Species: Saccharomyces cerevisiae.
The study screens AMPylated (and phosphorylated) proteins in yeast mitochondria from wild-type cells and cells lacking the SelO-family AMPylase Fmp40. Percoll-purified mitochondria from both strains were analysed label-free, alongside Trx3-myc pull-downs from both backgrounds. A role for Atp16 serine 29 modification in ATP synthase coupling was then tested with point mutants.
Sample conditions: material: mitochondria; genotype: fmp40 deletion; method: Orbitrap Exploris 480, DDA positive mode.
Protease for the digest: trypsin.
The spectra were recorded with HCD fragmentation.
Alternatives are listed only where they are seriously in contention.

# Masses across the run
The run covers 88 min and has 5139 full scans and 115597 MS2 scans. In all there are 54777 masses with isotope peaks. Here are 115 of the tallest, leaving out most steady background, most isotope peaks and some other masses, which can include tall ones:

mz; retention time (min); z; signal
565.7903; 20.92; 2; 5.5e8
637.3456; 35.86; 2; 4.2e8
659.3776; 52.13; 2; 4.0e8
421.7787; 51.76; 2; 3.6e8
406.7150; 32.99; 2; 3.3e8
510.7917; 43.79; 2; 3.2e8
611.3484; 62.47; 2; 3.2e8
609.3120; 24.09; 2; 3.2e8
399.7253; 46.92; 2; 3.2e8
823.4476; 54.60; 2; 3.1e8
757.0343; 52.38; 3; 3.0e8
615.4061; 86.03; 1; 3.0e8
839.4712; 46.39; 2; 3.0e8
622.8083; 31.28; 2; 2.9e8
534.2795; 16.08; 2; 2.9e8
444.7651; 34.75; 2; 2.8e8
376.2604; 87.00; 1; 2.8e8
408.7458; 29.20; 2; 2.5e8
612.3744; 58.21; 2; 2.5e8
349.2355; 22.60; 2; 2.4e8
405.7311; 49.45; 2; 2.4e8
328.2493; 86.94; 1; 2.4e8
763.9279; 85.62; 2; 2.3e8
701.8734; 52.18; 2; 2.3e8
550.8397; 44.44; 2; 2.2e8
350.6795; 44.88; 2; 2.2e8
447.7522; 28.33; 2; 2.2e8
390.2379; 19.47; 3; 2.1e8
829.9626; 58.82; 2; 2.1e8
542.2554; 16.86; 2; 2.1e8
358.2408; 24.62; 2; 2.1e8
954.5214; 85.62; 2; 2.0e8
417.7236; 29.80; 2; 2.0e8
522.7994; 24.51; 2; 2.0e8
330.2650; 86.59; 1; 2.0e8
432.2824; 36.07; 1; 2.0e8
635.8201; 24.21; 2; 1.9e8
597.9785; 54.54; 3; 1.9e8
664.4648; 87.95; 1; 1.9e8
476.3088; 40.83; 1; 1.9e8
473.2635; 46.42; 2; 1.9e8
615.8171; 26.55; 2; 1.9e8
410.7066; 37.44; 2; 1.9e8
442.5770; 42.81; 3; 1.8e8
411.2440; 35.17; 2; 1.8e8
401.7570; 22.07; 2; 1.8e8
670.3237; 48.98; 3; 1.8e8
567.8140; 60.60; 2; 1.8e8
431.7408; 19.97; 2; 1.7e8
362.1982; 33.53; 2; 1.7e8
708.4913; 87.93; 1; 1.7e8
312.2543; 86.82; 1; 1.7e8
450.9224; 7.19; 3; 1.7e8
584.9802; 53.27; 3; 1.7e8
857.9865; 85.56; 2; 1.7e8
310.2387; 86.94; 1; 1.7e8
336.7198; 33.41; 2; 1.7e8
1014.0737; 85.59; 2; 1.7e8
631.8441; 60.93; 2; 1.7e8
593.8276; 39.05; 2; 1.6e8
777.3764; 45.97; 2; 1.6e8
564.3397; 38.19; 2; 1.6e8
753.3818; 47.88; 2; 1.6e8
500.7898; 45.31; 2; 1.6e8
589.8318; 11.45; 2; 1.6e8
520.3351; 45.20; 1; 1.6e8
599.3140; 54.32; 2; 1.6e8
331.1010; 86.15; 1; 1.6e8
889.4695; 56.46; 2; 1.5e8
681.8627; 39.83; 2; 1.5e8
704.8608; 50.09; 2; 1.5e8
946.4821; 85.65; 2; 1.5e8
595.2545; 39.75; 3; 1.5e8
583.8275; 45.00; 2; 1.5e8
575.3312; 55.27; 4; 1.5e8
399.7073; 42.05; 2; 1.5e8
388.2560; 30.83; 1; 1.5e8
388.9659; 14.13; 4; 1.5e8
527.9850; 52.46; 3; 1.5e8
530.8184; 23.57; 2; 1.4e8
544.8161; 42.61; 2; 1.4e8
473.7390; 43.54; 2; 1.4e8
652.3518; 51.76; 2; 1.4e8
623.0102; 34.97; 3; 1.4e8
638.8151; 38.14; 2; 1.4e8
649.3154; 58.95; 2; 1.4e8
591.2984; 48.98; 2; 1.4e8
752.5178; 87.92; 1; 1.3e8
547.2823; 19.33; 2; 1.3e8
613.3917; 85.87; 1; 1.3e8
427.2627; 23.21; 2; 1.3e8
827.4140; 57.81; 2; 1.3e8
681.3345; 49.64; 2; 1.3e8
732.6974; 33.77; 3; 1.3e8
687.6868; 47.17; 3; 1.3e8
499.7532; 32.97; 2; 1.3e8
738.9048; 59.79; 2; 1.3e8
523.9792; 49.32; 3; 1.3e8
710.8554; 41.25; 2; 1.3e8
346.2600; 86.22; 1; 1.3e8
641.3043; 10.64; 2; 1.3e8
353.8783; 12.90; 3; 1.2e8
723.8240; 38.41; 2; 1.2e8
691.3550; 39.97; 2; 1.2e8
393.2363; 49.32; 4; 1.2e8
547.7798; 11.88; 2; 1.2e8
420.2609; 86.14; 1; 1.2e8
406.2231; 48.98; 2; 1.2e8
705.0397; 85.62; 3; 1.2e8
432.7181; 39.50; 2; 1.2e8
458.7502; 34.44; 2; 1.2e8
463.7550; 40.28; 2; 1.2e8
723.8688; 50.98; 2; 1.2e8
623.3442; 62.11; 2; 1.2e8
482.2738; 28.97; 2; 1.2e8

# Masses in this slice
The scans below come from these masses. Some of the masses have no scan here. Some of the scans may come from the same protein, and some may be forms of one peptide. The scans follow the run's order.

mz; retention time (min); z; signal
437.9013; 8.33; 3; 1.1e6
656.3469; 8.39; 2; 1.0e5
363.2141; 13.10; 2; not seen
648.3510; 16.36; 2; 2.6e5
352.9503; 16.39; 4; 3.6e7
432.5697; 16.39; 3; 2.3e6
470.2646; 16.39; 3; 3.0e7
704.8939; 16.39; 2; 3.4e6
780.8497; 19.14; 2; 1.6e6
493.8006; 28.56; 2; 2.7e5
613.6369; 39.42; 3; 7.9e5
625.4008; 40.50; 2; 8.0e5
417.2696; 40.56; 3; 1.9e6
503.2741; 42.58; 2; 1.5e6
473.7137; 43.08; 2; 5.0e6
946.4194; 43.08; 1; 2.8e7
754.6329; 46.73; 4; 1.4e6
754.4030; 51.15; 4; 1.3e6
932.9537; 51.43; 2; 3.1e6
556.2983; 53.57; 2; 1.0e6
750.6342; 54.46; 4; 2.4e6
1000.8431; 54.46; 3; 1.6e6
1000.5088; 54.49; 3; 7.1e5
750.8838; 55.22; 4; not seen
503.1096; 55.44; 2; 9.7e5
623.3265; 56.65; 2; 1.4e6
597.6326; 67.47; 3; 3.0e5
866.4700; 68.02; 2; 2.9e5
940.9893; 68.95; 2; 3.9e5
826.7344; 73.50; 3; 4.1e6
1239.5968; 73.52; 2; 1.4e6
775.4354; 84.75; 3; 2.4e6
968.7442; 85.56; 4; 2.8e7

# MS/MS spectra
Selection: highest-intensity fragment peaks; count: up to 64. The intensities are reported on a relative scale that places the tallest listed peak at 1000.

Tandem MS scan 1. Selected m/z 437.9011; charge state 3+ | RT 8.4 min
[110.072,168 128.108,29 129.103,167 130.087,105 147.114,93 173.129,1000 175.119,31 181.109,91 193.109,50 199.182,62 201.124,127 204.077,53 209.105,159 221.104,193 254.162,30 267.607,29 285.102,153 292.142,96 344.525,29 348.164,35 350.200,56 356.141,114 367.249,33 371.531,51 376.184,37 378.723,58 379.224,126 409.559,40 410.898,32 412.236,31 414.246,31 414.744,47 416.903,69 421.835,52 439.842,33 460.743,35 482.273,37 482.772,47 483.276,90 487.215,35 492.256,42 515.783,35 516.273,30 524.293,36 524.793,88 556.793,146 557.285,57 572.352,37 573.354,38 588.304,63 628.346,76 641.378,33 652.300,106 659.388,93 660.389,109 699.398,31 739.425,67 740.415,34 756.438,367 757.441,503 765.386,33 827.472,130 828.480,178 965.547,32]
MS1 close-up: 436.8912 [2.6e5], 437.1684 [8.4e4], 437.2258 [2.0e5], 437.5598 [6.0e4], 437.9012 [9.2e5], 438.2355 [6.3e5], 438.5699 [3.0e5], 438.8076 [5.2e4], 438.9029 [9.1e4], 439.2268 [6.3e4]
Fragment ions:
y1+ +K: 147.114
y5+: 572.352
y6+ +S: 659.388
y7+ +P: 756.438
y7++: 378.723
y8+ +A: 827.472
y8++: 414.246
y9++ +H: 482.772
b2+ +SI: 201.124
b3+ +M[Oxidation]: 348.164
y1-H2O+: 129.103
y1-NH3+: 130.087
y6-H2O+: 641.378
b5-CH4SO+: 492.256
a2+: 173.129
int(M[Oxidation]HA): 356.141
imm H: 110.072
Proposed peptides:
* SIM[Oxidation]HAPSARPTK - 99%
From: Acetyl-CoA hydrolase (ACH1, P32316)

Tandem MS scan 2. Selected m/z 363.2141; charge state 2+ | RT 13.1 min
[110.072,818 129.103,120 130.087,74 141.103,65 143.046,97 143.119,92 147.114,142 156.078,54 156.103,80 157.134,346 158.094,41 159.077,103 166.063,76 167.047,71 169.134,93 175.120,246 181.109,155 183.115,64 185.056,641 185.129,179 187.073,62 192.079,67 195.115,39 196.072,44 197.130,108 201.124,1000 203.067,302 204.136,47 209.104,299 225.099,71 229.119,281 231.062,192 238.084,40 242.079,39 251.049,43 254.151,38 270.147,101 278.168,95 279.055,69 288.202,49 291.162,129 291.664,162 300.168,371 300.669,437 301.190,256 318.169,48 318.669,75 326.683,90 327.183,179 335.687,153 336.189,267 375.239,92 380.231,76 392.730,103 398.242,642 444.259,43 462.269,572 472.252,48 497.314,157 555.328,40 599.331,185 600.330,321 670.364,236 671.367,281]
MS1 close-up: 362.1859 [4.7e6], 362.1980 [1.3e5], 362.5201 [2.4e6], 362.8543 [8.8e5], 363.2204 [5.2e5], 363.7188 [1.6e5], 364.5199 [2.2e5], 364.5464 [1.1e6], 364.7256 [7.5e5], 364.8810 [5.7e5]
Fragment ions:
y1+ +K: 147.114
y2+ +G: 204.136
y3+ +P: 301.190
y4+ +P: 398.242
y5+ +V: 497.314
b2+ +DI: 229.119
y1-H2O+: 129.103
y1-NH3+: 130.087
y4-H2O+: 380.231
a2+: 201.124
Proposed peptides:
* DIVPPGK - 99%
From: Mitochondrial import receptor subunit TOM22 (TOM22, P49334)
Further peaks fit a co-eluting peptide: DDALAHSSIR, 3+, precursor 362.19. Ions: y1+ 175.120, b2+ 231.062, y3+ 375.239, y4+ 462.269, y5+ 599.331, y6+ 670.364

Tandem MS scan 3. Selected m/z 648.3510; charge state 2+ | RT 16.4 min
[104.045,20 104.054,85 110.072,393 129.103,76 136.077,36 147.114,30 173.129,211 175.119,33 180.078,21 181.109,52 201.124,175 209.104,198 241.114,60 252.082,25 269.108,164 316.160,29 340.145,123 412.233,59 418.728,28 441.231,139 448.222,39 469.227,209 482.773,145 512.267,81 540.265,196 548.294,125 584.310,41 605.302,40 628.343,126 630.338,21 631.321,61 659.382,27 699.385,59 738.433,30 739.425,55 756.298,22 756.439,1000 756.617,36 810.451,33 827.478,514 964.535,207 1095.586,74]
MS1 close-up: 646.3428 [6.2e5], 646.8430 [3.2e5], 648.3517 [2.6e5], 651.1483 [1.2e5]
Relative to scan 1, the neutral mass is about 15.99 Da lighter. Shared peaks include scan 1's b2+, y1+, y6+, y7+, y8+ and y9++.
Fragment ions:
y1+ +K: 147.114
y6+: 659.382
y7+ +P: 756.439
y8+ +A: 827.478
y9+ +H: 964.535
y9++: 482.773
y10+ +M: 1095.586
y10++: 548.294
b2+ +SI: 201.124
b4+ +MH: 469.227
b5+ +A: 540.265
y1-H2O+: 129.103
y7-H2O+: 738.433
y7-NH3+: 739.425
y8-NH3+: 810.451
a2+: 173.129
a4+: 441.231
a5+: 512.267
int(HA-CO): 181.109
int(HA): 209.104
int(MH-CO): 241.114
int(MH): 269.108
int(MHA): 340.145
int(PSAR): 412.233
imm M: 104.054
imm H: 110.072
Proposed peptides:
* SIMHAPSARPTK - 99%
From: Acetyl-CoA hydrolase (ACH1, P32316)

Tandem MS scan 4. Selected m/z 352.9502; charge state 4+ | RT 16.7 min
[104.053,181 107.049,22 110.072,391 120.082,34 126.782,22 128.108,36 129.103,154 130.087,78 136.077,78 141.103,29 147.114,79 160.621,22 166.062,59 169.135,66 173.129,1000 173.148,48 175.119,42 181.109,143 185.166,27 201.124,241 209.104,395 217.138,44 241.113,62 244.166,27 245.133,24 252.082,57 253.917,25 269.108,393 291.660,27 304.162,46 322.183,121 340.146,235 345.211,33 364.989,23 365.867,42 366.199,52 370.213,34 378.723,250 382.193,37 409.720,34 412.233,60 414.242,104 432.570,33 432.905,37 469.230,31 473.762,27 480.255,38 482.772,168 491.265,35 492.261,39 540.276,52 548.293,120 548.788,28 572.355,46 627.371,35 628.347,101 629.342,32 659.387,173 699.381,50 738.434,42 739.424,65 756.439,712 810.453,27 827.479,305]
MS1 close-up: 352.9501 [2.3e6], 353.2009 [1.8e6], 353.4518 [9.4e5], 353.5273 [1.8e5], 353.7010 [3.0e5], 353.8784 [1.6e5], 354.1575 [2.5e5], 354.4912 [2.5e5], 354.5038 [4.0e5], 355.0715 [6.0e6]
Against scan 3, the neutral mass is about 113.08 Da heavier. The two peak together, so the shorter may have broken off the longer in the ion source. Recurring here: that scan's y1+, y6+, y7+, y8+, y9++ and y10++.
Fragment ions:
y1+ +K: 147.114
y3+ +PT: 345.211
y5+ +AR: 572.355
y6+ +S: 659.387
y7+ +P: 756.439
y7++: 378.723
y8+ +A: 827.479
y8++: 414.242
y9++ +H: 482.772
y9+++: 322.183
y10++ +M: 548.293
y10+++: 365.867
y12+++ +SI: 432.570
b2+ +LS: 201.124
b5++ +IMH: 291.660
y1-H2O+: 129.103
y1-NH3+: 130.087
y7-H2O+: 738.434
y7-NH3+: 739.424
y7-NH3++: 370.213
y8-NH3+: 810.453
y9-H2O++: 473.762
a2+: 173.129
int(HA-CO): 181.109
int(HA): 209.104
int(IM-CO): 217.138
int(MH-CO): 241.113
int(IM): 245.133
int(MH): 269.108
int(MHA): 340.146
int(IMH): 382.193
int(PSAR): 412.233
imm M: 104.053
imm H: 110.072
y10+++ M+1: 366.199
y12+++ M+1: 432.905
Proposed peptides:
* LSIMHAPSARPTK - 99%
From: Acetyl-CoA hydrolase (ACH1, P32316)

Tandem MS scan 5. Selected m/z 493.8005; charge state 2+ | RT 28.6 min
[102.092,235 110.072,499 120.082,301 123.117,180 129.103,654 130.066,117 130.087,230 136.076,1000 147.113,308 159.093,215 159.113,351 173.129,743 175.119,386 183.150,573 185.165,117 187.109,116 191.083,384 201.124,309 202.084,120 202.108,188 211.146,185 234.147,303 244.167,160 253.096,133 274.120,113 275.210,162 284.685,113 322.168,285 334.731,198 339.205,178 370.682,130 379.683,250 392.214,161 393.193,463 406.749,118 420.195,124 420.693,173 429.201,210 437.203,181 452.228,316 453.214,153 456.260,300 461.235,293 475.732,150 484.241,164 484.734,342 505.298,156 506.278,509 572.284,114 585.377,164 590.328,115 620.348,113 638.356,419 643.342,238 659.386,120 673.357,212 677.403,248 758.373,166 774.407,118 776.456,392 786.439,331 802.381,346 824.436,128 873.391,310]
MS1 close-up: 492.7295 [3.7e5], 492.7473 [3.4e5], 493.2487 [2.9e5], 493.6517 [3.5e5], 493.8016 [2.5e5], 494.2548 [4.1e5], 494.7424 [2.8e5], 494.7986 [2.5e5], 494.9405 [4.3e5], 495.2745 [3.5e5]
Fragment ions:
y1+ +K: 147.113
y2+ +S: 234.147
y4+ +TG: 392.214
y5+ +I: 505.298
y8+ +TAV: 776.456
b2+ +PI: 211.146
y1-H2O+: 129.103
y1-NH3+: 130.087
a2+: 183.150
Proposed peptides:
* PITAVITGSK - 75%
From: Probable electron transfer flavoprotein subunit alpha, mitochondrial (AIM45, Q12480), if the peptide is right

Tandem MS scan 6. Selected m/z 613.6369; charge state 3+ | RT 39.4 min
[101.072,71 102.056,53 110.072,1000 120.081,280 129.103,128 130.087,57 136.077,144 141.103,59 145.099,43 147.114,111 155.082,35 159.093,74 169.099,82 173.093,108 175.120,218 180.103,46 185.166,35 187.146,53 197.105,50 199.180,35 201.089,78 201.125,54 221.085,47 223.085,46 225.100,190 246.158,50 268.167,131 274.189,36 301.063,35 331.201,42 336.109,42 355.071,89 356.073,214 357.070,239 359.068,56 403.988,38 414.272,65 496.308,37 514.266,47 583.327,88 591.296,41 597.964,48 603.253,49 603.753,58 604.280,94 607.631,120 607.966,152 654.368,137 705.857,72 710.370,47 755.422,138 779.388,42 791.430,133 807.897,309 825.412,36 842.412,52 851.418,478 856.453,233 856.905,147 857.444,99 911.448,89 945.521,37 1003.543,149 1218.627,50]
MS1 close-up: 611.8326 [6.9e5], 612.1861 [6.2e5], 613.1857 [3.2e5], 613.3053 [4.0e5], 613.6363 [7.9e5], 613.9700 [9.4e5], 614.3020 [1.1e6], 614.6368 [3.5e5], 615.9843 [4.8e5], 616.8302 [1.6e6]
Fragment ions:
y1+ +R: 175.120
y2+ +A: 246.158
y4+ +HI: 496.308
y5+ +S: 583.327
y6+ +A: 654.368
y7+ +T: 755.422
y8+ +T: 856.453
y9+ +F: 1003.543
y11+ +SQ: 1218.627
b2+ +AT: 173.093
y15-NH3++: 825.412
b2-H2O+: 155.082
b3-H2O+: 268.167
b6-H2O+: 603.253
a2+: 145.099
precursor-H2O+++: 607.631
precursor-NH3+++: 607.966
int(SH-CO): 197.105
int(SH): 225.100
int(M[Oxidation]GM): 336.109
imm Q: 101.072
imm H: 110.072
imm F: 120.081
Proposed peptides:
* ATIM[Oxidation]GMSQFTTASHIAR - 50%
* ATIMGM[Oxidation]SQFTTASHIAR - 50%
From: Glycerol kinase (GUT1, P32190)

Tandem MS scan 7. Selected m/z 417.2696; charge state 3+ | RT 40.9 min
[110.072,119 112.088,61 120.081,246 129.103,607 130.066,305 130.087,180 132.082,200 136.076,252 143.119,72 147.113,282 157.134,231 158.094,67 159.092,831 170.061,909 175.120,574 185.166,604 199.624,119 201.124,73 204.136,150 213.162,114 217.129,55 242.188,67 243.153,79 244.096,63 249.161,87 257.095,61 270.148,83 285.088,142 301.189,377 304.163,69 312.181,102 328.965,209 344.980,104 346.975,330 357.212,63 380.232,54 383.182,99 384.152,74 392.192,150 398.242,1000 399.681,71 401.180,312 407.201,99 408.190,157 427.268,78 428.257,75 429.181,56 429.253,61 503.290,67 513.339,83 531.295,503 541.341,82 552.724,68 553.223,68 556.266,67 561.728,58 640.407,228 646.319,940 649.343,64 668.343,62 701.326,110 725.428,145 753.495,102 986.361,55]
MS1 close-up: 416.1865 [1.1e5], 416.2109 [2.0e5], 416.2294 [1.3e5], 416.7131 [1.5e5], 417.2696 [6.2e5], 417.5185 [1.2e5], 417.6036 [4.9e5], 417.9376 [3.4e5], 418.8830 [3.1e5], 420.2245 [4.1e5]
Relative to scan 2, this peptide measures about 524.37 Da heavier. The peaks in common include scan 2's y1+, y2+, y3+ and y4+. Moved by the same mass: scan 2's b2+ to 753.495 (b7+ here).
Fragment ions:
y1+ +K: 147.113
y2+ +G: 204.136
y3+ +P: 301.189
y4+ +P: 398.242
y4++: 199.624
y5++ +V: 249.161
y7+ +DI: 725.428
y8++ +K: 427.268
b2+ +IV: 213.162
b6+: 640.407
b7+ +I: 753.495
y1-H2O+: 129.103
y1-NH3+: 130.087
y4-H2O+: 380.232
a2+: 185.166
Proposed peptides:
* IVALKDIVPPGK - 99%
From: Mitochondrial import receptor subunit TOM22 (TOM22, P49334)

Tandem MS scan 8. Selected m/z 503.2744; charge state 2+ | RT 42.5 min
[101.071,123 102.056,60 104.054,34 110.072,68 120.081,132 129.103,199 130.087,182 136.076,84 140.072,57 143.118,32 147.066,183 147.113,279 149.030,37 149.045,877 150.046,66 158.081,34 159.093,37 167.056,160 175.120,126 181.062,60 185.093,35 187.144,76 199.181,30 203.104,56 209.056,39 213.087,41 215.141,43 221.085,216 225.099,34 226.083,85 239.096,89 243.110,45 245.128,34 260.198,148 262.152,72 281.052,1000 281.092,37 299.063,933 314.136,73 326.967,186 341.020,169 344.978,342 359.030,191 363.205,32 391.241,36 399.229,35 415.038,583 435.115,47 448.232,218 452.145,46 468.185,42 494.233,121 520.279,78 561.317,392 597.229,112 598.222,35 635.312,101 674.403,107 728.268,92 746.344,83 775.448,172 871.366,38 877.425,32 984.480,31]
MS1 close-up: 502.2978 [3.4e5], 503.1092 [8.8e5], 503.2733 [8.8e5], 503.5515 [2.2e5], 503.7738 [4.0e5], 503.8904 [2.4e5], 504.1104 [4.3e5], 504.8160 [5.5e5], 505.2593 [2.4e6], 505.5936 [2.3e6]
Fragment ions:
y1+ +R: 175.120
y2+ +S: 262.152
y3+ +W: 448.232
y4+ +L: 561.317
y5+ +I: 674.403
y6+ +T: 775.448
y2-NH3+: 245.128
b2-H2O+: 213.087
b3-H2O+: 314.136
a1+: 102.056
a2+: 203.104
imm W: 159.093
Proposed peptides:
* ETTILWSR - 95%
From: Glycerol kinase (GUT1, P32190)

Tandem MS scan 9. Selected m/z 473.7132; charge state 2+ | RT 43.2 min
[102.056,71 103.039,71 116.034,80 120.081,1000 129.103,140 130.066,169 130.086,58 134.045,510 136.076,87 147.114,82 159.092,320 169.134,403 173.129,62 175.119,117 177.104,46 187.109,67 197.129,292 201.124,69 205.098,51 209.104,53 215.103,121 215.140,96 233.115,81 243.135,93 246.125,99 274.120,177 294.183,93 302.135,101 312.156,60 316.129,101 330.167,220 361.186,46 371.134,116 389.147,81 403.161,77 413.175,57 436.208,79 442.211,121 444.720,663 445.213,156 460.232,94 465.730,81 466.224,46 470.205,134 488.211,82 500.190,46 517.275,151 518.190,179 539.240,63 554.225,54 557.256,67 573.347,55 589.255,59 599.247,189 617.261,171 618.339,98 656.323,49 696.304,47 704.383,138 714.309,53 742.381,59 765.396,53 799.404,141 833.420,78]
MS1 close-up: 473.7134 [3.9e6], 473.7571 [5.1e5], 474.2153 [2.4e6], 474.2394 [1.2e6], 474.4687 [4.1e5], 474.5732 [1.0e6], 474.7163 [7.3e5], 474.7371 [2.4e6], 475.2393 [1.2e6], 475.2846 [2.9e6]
Fragment ions:
y1+ +D: 134.045
y2+ +V: 233.115
y3+ +P: 330.167
b2+ +VD: 215.103
b3+ +S: 302.135
b4+ +W: 488.211
b5+ +E: 617.261
b6+ +P: 714.309
y1-H2O+: 116.034
y3-H2O+: 312.156
b4-H2O+: 470.205
b5-H2O+: 599.247
b6-H2O+: 696.304
a2+: 187.109
int(DSW-H2O): 371.134
int(DSW): 389.147
int(SWE): 403.161
int(DSWE): 518.190
imm E: 102.056
imm W: 159.092
Proposed peptides:
* VDSWEPVD - 99%
From: Acetyl-CoA hydrolase (ACH1, P32316)

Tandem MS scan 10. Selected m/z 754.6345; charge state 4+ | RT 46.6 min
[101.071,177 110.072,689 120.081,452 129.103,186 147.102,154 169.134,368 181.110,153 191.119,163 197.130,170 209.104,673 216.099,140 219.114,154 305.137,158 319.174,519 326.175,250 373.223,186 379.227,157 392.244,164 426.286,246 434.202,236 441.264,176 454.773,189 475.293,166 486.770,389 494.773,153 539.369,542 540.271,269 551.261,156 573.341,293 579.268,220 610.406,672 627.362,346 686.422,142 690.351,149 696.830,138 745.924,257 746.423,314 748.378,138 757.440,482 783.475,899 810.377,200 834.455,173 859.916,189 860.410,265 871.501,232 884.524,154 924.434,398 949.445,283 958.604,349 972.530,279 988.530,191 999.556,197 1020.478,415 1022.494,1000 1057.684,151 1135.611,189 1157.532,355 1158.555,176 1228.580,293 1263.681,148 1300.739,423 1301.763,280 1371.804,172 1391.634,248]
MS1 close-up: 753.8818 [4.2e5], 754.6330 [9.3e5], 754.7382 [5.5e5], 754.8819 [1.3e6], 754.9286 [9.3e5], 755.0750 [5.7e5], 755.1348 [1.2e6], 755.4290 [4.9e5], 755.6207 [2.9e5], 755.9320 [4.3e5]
Fragment ions:
y3+ +GSR: 319.174
y4+ +N[Deamidated]: 434.202
y9+: 949.445
y10+ +A: 1020.478
y11+ +H: 1157.532
y11++: 579.268
y12+ +A: 1228.580
y13+ +Y: 1391.634
y15++ +DI: 810.377
y16++ +V: 859.916
y17++ +E: 924.434
y19++ +PV: 1022.494
b4+: 426.286
b5+ +I: 539.369
b6+ +A: 610.406
b7+ +M[Oxidation]: 757.440
b7++: 379.227
b9+ +NT: 972.530
b9++: 486.770
int(PV-CO): 169.134
int(AH-CO): 181.110
int(PV): 197.130
int(AH): 209.104
int(NT): 216.099
int(PVE): 326.175
int(PVEVD): 540.271
imm H: 110.072
y16++ M+1: 860.410
Proposed peptides:
* RLGVIAM[Oxidation]NTPVEVDIYAHANSTNVN[Deamidated]GSR - 98%
From: Acetyl-CoA hydrolase (ACH1, P32316)

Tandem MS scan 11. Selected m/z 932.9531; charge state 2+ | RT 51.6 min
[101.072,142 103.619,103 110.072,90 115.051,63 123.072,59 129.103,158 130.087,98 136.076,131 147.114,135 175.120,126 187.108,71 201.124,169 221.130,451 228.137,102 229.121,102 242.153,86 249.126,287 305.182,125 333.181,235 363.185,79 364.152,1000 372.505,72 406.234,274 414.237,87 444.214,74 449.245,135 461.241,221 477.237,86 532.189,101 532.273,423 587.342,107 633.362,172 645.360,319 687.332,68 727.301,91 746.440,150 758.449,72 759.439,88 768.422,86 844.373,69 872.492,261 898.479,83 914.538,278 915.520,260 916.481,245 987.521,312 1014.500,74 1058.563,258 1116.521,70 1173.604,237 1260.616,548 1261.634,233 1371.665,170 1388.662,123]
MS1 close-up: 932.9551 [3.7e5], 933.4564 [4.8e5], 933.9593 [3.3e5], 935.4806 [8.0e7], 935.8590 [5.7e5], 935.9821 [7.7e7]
Fragment ions:
y1+ +K: 147.114
y3+ +GE: 333.181
y4+ +Q: 461.241
y5+ +A: 532.273
y6+ +L: 645.360
y7+ +I: 758.449
y8+ +N: 872.492
y9+ +N[Deamidated]: 987.521
y10+ +A: 1058.563
y11+ +D: 1173.604
y12+ +S: 1260.616
y13+ +Q: 1388.662
b2+ +TF: 249.126
b3+ +D: 364.152
b4+ +L: 477.237
y1-H2O+: 129.103
y1-NH3+: 130.087
y4-NH3+: 444.214
y13-NH3+: 1371.665
a2+: 221.130
a4+: 449.245
int(DL-CO): 201.124
int(NI): 228.137
int(DL): 229.121
int(LQ): 242.153
imm Q: 101.072
Proposed peptides:
* TFDLQSDAN[Deamidated]NILAQGEK - 95%
From: Mitochondrial import receptor subunit TOM22 (TOM22, P49334)

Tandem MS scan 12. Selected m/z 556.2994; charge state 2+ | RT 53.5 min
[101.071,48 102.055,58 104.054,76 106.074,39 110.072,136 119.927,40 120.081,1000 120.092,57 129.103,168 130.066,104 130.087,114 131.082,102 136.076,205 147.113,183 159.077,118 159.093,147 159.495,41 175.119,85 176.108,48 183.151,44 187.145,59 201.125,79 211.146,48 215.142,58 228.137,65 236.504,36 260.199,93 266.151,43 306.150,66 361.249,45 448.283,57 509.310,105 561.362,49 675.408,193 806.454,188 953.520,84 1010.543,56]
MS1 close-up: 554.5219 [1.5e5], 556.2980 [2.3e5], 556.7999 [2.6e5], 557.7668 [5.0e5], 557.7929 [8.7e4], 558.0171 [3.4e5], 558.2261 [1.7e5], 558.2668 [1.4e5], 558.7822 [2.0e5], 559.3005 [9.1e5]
Fragment ions:
y1+ +K: 147.113
y2+ +L: 260.199
y3+ +T: 361.249
y4+ +S: 448.283
y5+ +L: 561.362
y6+ +N: 675.408
y7+ +M: 806.454
y8+ +F: 953.520
y9+ +G: 1010.543
b2+ +TG: 159.077
b3+ +F: 306.150
y1-H2O+: 129.103
y1-NH3+: 130.087
a2+: 131.082
int(TL-CO): 187.145
int(LS): 201.125
int(TL): 215.142
int(NL): 228.137
imm M: 104.054
imm F: 120.081
Proposed peptides:
* TGFMNLSTLK - 99%
From: Glycerol kinase (GUT1, P32190)

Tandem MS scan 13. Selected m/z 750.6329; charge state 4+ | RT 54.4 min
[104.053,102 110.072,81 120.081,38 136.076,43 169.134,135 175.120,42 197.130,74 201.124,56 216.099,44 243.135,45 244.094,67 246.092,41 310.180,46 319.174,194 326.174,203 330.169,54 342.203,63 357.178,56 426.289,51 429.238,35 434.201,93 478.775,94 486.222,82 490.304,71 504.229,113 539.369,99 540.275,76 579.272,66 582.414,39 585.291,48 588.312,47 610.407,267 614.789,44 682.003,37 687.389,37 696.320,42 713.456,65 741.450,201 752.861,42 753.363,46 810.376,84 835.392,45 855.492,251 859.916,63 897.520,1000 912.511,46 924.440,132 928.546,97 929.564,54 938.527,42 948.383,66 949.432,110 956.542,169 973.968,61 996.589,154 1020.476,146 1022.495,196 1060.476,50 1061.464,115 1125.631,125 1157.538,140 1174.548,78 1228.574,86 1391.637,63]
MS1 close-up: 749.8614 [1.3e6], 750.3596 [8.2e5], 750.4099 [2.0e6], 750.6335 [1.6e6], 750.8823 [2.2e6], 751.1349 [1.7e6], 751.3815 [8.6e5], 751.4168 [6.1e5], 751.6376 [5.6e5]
Compared with scan 10, the neutral mass is about 16.01 Da lighter. The peaks in common include that scan's y11+, y11++, y12+, y13+, y15++, y16++, y17++ and y19++. Shifted by that mass, divided by the ion's charge: that scan's b7+ to 741.450, b9+ to 956.542, b9++ to 478.775.
Fragment ions:
y1+ +R: 175.120
y3+ +GS: 319.174
y4+ +N[Deamidated]: 434.201
y8+: 835.392
y9+ +N: 949.432
y10+ +A: 1020.476
y11+ +H: 1157.538
y11++: 579.272
y12+ +A: 1228.574
y12++: 614.789
y13+ +Y: 1391.637
y13++: 696.320
y14++ +I: 752.861
y15++ +D: 810.376
y16++ +V: 859.916
y17++ +E: 924.440
y18++ +V: 973.968
y19++ +P: 1022.495
y19+++: 682.003
b4+: 426.289
b5+ +I: 539.369
b6+ +A: 610.407
b7+ +M: 741.450
b8+ +N: 855.492
b9+ +T: 956.542
b9++: 478.775
b9-H2O+: 938.527
a6+: 582.414
a7+: 713.456
a9+: 928.546
int(PV-CO): 169.134
int(PV): 197.130
int(NT): 216.099
int(MN): 246.092
int(PVE): 326.174
imm M: 104.053
imm H: 110.072
imm Y: 136.076
y14++ M+1: 753.363
Proposed peptides:
* RLGVIAMNTPVEVDIYAHANSTNVN[Deamidated]GSR - 98%
From: Acetyl-CoA hydrolase (ACH1, P32316)

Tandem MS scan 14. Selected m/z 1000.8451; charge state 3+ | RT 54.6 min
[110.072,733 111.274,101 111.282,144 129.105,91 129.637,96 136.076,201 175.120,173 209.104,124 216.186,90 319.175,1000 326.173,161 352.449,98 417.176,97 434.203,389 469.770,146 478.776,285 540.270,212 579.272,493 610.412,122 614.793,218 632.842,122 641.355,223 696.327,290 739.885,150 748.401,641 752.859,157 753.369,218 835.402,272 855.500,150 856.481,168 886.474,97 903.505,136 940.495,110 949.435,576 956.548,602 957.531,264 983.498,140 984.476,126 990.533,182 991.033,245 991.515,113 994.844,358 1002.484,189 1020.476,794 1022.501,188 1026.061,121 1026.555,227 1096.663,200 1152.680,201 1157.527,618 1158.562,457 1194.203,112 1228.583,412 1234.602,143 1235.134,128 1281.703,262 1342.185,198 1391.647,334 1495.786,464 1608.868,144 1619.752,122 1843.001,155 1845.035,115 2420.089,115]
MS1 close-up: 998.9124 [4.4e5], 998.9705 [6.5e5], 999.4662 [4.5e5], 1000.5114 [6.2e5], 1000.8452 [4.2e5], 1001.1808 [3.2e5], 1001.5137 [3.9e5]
Fragment ions:
y1+ +R: 175.120
y3+ +GS: 319.175
y4+ +N[Deamidated]: 434.203
y8+: 835.402
y9+ +N: 949.435
y10+ +A: 1020.476
y11+ +H: 1157.527
y11++: 579.272
y12+ +A: 1228.583
y12++: 614.793
y13+ +Y: 1391.647
y13++: 696.327
y14++ +I: 752.859
y15+ +D: 1619.752
y19++: 1022.501
b6+: 610.412
b8+ +MN: 855.500
b9+ +T: 956.548
b9++: 478.776
b11+ +PV: 1152.680
b12+ +E: 1281.703
b12++: 641.355
b14+ +VD: 1495.786
b14++: 748.401
b15+ +I: 1608.868
b16++ +Y: 886.474
b17+ +A: 1843.001
b18++ +H: 990.533
b19++ +A: 1026.061
y4-NH3+: 417.176
y10-H2O+: 1002.484
b9-H2O++: 469.770
b12-NH3++: 632.842
b14-NH3++: 739.885
precursor-NH3+++: 994.844
int(AH): 209.104
int(PVE): 326.173
int(PVEVD): 540.270
imm H: 110.072
imm Y: 136.076
b18++ M+1: 991.033
b19++ M+1: 1026.555
Proposed peptides:
* RLGVIAMNTPVEVDIYAHANSTNVN[Deamidated]GSR picked at isotope +1 - 90%
From: Acetyl-CoA hydrolase (ACH1, P32316)

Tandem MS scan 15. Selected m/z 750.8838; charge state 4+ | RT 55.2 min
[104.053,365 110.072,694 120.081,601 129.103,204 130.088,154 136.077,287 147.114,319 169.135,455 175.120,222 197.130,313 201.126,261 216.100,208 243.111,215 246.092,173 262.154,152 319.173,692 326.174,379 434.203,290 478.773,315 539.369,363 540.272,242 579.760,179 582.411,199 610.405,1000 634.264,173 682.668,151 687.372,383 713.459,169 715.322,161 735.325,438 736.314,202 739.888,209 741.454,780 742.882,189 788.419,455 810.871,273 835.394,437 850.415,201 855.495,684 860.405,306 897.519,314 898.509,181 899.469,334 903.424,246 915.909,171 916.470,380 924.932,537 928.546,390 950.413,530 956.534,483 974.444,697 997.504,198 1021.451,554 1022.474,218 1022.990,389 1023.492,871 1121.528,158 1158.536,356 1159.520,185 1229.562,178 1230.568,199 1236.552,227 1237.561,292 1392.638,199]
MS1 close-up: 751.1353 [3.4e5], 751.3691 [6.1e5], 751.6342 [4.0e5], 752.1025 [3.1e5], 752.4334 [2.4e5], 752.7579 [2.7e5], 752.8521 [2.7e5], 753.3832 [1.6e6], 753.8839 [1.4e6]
Fragment ions:
y1+ +R: 175.120
y2+ +S: 262.154
y3+ +G: 319.173
y4+ +N[Deamidated]: 434.203
y8+: 835.394
b5+: 539.369
b6+ +A: 610.405
b7+ +M: 741.454
b8+ +N: 855.495
b9+ +T: 956.534
b9++: 478.773
y17-NH3++: 915.909
y21-NH3++: 1121.528
b14-NH3++: 739.888
a6+: 582.411
a9+: 928.546
int(PVE): 326.174
int(PVEVD): 540.272
imm M: 104.053
imm H: 110.072
imm Y: 136.077
Proposed peptides:
* RLGVIAMNTPVEVDIYAHANSTNVN[Deamidated]GSR picked at isotope +1 - 90%
From: Acetyl-CoA hydrolase (ACH1, P32316)

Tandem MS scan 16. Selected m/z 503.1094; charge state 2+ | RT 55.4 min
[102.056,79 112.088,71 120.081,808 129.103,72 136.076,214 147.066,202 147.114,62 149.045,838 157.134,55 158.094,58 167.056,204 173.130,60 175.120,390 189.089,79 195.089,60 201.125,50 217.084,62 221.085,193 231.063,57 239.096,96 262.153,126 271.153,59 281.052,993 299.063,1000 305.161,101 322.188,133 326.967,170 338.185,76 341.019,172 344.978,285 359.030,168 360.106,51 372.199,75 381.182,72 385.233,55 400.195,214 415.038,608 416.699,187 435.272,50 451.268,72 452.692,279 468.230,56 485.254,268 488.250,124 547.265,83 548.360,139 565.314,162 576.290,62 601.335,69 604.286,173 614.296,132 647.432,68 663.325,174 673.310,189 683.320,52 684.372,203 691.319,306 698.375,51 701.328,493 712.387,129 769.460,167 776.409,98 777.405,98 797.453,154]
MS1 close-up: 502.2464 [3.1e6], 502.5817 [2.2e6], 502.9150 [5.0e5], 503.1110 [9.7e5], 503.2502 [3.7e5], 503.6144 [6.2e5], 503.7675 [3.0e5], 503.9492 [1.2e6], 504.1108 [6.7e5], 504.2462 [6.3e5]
Fragment ions: -
Proposed peptides: unassigned
A peptide near this m/z would explain some peaks: RNEFGSLSEYFR, 3+, precursor 502.25. Ions: y1+ 175.120, b2+ 271.153, y2+ 322.188, b3+ 400.195, y3+ 485.254, b4+ 547.265, b5+ 604.286, y4+ 614.296, b6+ 691.319, y5+ 701.328

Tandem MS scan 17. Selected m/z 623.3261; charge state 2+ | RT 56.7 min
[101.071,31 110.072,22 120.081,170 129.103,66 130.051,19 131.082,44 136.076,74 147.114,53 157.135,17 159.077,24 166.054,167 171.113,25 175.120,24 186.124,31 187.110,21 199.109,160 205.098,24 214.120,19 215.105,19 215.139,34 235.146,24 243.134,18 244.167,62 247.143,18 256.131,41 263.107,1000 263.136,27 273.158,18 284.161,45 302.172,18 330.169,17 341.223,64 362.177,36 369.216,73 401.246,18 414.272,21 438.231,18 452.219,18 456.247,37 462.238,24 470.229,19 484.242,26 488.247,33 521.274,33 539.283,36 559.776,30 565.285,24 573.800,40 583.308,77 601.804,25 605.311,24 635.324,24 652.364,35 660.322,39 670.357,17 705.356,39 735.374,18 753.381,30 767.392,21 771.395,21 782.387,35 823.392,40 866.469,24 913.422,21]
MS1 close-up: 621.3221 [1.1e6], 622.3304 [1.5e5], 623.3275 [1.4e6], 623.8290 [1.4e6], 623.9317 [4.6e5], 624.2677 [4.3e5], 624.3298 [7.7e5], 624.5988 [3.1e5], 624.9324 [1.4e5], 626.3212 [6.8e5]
Fragment ions:
y1+ +M[Oxidation]: 166.054
y2+ +P: 263.107
y3+ +V: 362.177
b2+ +VD: 215.105
b5+ +PTG: 470.229
b6+ +I: 583.308
b8+ +ST: 771.395
y2-CH4SO+: 199.109
b5-H2O+: 452.219
b8-H2O+: 753.381
b9-H2O+: 866.469
a2+: 187.110
a3+: 284.161
int(TG-CO): 131.082
int(TG): 159.077
int(GI): 171.113
int(TI): 215.139
int(PTG): 256.131
int(IST): 302.172
int(PTGI): 369.216
int(PTGIS): 456.247
Proposed peptides:
* VDPTGISTIVPM[Oxidation] - 99%
From: Acetyl-CoA hydrolase (ACH1, P32316)

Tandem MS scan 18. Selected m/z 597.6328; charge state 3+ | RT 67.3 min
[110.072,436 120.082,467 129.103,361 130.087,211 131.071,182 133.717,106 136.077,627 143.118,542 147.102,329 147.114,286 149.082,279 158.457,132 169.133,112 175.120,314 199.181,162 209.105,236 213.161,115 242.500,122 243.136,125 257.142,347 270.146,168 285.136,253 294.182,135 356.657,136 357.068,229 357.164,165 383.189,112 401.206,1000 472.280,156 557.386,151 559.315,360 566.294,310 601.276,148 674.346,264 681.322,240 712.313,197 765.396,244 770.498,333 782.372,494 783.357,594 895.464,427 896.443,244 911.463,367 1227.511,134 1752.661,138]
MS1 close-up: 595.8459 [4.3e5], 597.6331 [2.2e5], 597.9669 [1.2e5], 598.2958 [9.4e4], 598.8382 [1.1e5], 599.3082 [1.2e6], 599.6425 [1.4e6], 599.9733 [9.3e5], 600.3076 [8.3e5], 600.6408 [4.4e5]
Fragment ions:
y1+ +R: 175.120
y4+ +YLD: 566.294
y5+ +D: 681.322
y6+ +T: 782.372
y7+ +L: 895.464
b2+ +AH: 209.105
b6+: 712.313
b6++: 356.657
b7+ +A: 783.357
b8+ +L: 896.443
imm H: 110.072
imm Y: 136.077
Proposed peptides:
* AHPDYQALLTDYLDR - 99%
From: Acetyl-CoA hydrolase (ACH1, P32316)

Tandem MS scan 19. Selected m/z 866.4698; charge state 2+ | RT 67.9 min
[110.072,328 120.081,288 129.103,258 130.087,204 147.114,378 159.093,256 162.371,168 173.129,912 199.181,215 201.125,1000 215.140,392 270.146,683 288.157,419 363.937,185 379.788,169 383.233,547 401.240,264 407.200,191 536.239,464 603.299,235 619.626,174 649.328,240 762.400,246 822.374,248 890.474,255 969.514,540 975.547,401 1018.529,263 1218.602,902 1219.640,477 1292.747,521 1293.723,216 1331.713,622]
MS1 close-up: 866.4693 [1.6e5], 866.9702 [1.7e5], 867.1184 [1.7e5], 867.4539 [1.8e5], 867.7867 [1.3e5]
Fragment ions:
y1+ +K: 147.114
y3+ +ME: 407.200
y4+ +E: 536.239
y5+ +I: 649.328
y6+ +L: 762.400
y7+ +Q: 890.474
y8+ +Q: 1018.529
y10+ +AE: 1218.602
y11+ +L: 1331.713
b2+ +SL: 201.125
b3+ +S: 288.157
b4+ +I: 401.240
y1-H2O+: 129.103
y1-NH3+: 130.087
b3-H2O+: 270.146
b4-H2O+: 383.233
a2+: 173.129
Proposed peptides:
* SLSILAEQQLIEMEK - 99%
From: Mitochondrial import receptor subunit TOM22 (TOM22, P49334)

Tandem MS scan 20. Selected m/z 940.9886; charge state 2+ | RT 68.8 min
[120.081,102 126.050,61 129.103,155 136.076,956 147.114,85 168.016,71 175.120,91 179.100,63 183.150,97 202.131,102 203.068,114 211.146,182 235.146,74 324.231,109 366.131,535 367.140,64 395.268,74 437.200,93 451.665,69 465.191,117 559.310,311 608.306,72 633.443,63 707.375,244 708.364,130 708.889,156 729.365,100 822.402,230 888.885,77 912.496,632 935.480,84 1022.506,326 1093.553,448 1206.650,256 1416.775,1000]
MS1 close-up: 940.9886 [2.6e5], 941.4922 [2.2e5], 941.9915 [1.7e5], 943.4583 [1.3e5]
Fragment ions:
y1+ +R: 175.120
y6+: 608.306
y7+ +V: 707.375
y8+ +D: 822.402
y9+ +I: 935.480
y10+ +S: 1022.506
y11+ +A: 1093.553
y12+ +I: 1206.650
y14+ +PL: 1416.775
y14++: 708.889
b2+ +SD: 203.068
b3+ +Y: 366.131
b4+ +V: 465.191
int(PL-CO): 183.150
int(PL): 211.146
int(PLI): 324.231
int(PLIA): 395.268
imm Y: 136.076
Proposed peptides:
* SDYVPLIASIDVGTTSSR - 99%
From: Glycerol kinase (GUT1, P32190)

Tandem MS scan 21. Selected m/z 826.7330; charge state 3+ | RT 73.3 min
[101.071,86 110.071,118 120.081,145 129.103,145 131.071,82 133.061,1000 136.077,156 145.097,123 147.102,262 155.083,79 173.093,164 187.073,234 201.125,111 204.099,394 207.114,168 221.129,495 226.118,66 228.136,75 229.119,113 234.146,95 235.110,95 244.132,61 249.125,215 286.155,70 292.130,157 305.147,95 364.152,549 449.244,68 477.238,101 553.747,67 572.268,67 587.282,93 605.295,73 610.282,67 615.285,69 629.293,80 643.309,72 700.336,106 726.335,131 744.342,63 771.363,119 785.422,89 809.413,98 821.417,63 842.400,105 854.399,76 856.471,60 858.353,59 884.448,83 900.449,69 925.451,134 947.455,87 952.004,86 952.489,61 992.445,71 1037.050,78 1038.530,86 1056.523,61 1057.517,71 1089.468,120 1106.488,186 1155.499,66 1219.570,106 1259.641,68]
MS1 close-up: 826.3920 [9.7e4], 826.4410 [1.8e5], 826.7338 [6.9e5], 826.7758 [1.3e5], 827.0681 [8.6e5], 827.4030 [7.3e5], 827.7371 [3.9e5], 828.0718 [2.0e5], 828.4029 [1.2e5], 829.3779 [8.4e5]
Against scan 11, the neutral mass is about 613.29 Da heavier. Recurring here: that scan's b2+, b3+ and b4+.
Fragment ions:
y1+ +N: 133.061
y2+ +A: 204.099
y3+ +T: 305.147
y10+: 947.455
y13+ +LAQ: 1259.641
b2+ +TF: 249.125
b3+ +D: 364.152
b4+ +L: 477.238
b5+ +Q: 605.295
b9+: 992.445
b10+ +N: 1106.488
b11+ +I: 1219.570
y2-NH3+: 187.073
y7-H2O+: 615.285
b5-H2O+: 587.282
b10-NH3+: 1089.468
a2+: 221.129
a4+: 449.244
int(AT-CO): 145.097
int(AT-H2O): 155.083
int(AT): 173.093
int(DL-CO): 201.125
int(NI): 228.136
int(DL): 229.119
int(KD): 244.132
imm Q: 101.071
imm F: 120.081
Proposed peptides:
* TFDLQSDANNILAQGEKDAAATAN - 90%
From: Mitochondrial import receptor subunit TOM22 (TOM22, P49334)

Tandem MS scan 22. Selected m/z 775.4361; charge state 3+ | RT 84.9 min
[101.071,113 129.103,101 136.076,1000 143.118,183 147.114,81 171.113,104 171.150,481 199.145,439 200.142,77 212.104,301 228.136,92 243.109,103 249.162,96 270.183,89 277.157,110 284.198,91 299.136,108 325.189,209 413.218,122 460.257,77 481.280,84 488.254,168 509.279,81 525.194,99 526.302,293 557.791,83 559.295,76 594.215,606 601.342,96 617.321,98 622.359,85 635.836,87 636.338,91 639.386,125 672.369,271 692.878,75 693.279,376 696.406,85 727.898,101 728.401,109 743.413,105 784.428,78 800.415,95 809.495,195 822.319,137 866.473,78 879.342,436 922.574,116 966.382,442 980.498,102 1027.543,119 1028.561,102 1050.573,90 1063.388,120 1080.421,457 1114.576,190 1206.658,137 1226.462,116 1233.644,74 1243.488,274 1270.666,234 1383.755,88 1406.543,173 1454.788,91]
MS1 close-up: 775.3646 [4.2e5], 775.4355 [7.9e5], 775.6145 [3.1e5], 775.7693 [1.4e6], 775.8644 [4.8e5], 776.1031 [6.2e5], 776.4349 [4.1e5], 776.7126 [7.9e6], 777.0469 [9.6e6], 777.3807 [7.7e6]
Fragment ions:
y1+ +K: 147.114
y7+: 800.415
y10+ +GAV: 1027.543
y11+ +S: 1114.576
y11++: 557.791
y13+ +GV: 1270.666
y13++: 635.836
y14+ +I: 1383.755
y15+ +A: 1454.788
y15++: 727.898
b2+ +VV: 199.145
b3+ +A: 270.183
b5+ +PN: 481.280
y1-H2O+: 129.103
y11-CH4SO+: 1050.573
a2+: 171.150
int(GAV): 228.136
int(PNL): 325.189
int(PNLY): 488.254
int(PNLYI): 601.342
imm Q: 101.071
imm Y: 136.076
y13++ M+1: 636.338
y15++ M+1: 728.401
Proposed peptides:
* VVAPNLYIAIGVSGAVQHLAGM[Oxidation]K - 99%
From: Probable electron transfer flavoprotein subunit alpha, mitochondrial (AIM45, Q12480)

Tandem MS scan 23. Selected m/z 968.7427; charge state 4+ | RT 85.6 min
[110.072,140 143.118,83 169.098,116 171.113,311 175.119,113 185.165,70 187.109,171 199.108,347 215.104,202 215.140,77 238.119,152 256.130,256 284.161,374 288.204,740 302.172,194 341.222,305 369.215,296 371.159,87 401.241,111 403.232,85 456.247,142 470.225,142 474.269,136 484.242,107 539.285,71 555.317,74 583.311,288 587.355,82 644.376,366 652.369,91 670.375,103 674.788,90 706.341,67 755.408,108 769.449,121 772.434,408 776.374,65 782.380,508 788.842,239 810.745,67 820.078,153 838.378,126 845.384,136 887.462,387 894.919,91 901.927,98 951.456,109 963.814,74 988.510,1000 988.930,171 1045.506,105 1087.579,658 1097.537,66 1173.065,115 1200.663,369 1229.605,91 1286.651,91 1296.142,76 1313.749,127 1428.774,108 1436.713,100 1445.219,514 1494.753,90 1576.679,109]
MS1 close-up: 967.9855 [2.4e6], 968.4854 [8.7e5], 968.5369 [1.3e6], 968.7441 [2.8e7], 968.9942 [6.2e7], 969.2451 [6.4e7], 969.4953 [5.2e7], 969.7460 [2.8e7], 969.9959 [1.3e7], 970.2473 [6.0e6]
Against scan 17, the neutral mass is about 2626.30 Da heavier. Recurring here: that scan's b2+, b5+ and b6+.
Fragment ions:
y1+ +R: 175.119
y2+ +L: 288.204
y3+ +D: 403.232
y4+ +A: 474.269
y5+ +L: 587.355
y6+ +G: 644.376
y7+ +Q: 772.434
y8+ +D: 887.462
y9+ +T: 988.510
y10+ +V: 1087.579
y11+ +L: 1200.663
y12+ +I: 1313.749
y13+ +D: 1428.774
y26++: 1445.219
y26+++: 963.814
y27++ +V: 1494.753
b2+ +VD: 215.104
b5+ +PTG: 470.225
b6+ +I: 583.311
y7-NH3+: 755.408
y23-H2O++: 1286.651
a2+: 187.109
a3+: 284.161
a6+: 555.317
int(GI-CO): 143.118
int(GI): 171.113
int(PT): 199.108
int(TI): 215.140
int(PTG-H2O): 238.119
int(PTG): 256.130
int(IST): 302.172
int(PTGI): 369.215
int(DPTG): 371.159
int(STIV): 401.241
int(PTGIS): 456.247
imm H: 110.072
Proposed peptides:
* VDPTGISTIVPMASHVDQTEHDLDILVTDQGLADLR - 99%
From: Acetyl-CoA hydrolase (ACH1, P32316)

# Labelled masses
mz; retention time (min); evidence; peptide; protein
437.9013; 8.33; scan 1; SIM[Oxidation]HAPSARPTK; ACH1
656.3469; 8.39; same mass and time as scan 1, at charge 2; SIM[Oxidation]HAPSARPTK; ACH1
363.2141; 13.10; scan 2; DIVPPGK; TOM22
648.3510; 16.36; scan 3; SIMHAPSARPTK; ACH1
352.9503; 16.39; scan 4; LSIMHAPSARPTK; ACH1
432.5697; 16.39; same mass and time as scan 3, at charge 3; SIMHAPSARPTK; ACH1
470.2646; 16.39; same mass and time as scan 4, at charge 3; LSIMHAPSARPTK; ACH1
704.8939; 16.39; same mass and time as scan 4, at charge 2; LSIMHAPSARPTK; ACH1
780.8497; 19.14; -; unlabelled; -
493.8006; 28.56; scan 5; PITAVITGSK (uncertain); AIM45, if the peptide is right
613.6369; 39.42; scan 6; ATIM[Oxidation]GMSQFTTASHIAR (site uncertain); GUT1
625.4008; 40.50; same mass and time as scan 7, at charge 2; IVALKDIVPPGK; TOM22
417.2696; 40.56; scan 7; IVALKDIVPPGK; TOM22
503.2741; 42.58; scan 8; ETTILWSR; GUT1
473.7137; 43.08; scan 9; VDSWEPVD; ACH1
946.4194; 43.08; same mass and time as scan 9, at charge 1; VDSWEPVD; ACH1
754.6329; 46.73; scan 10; RLGVIAM[Oxidation]NTPVEVDIYAHANSTNVN[Deamidated]GSR; ACH1
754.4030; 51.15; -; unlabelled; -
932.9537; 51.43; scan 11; TFDLQSDAN[Deamidated]NILAQGEK; TOM22
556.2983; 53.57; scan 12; TGFMNLSTLK; GUT1
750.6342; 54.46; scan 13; RLGVIAMNTPVEVDIYAHANSTNVN[Deamidated]GSR; ACH1
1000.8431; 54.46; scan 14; RLGVIAMNTPVEVDIYAHANSTNVN[Deamidated]GSR picked at isotope +1; ACH1
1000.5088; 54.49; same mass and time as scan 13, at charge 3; RLGVIAMNTPVEVDIYAHANSTNVN[Deamidated]GSR; ACH1
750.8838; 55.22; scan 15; RLGVIAMNTPVEVDIYAHANSTNVN[Deamidated]GSR picked at isotope +1; ACH1
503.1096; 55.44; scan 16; unlabelled; -
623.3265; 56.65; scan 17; VDPTGISTIVPM[Oxidation]; ACH1
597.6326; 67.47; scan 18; AHPDYQALLTDYLDR; ACH1
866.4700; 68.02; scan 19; SLSILAEQQLIEMEK; TOM22
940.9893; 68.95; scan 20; SDYVPLIASIDVGTTSSR; GUT1
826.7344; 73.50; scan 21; TFDLQSDANNILAQGEKDAAATAN; TOM22
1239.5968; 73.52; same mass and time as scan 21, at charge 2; TFDLQSDANNILAQGEKDAAATAN; TOM22
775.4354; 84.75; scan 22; VVAPNLYIAIGVSGAVQHLAGM[Oxidation]K; AIM45
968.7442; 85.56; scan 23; VDPTGISTIVPMASHVDQTEHDLDILVTDQGLADLR; ACH1

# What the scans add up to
- Scans 1, 3, 4, 9, 10, 13, 14, 15, 17, 18 and 23: 7 peptides of Acetyl-CoA hydrolase (ACH1, P32316). These scans cover residues 362-389, 406-454, 470-484 and 519-526 of its 526 residues.
- Scans 2, 7, 11, 19 and 21: 5 peptides of Mitochondrial import receptor subunit TOM22 (TOM22, P49334). These scans cover residues 62-73 and 114-152 of its 152 residues.
- Scans 6, 8, 12 and 20: 4 peptides of Glycerol kinase (GUT1, P32190). These scans cover residues 43-60, 202-209, 312-321 and 515-531 of its 709 residues.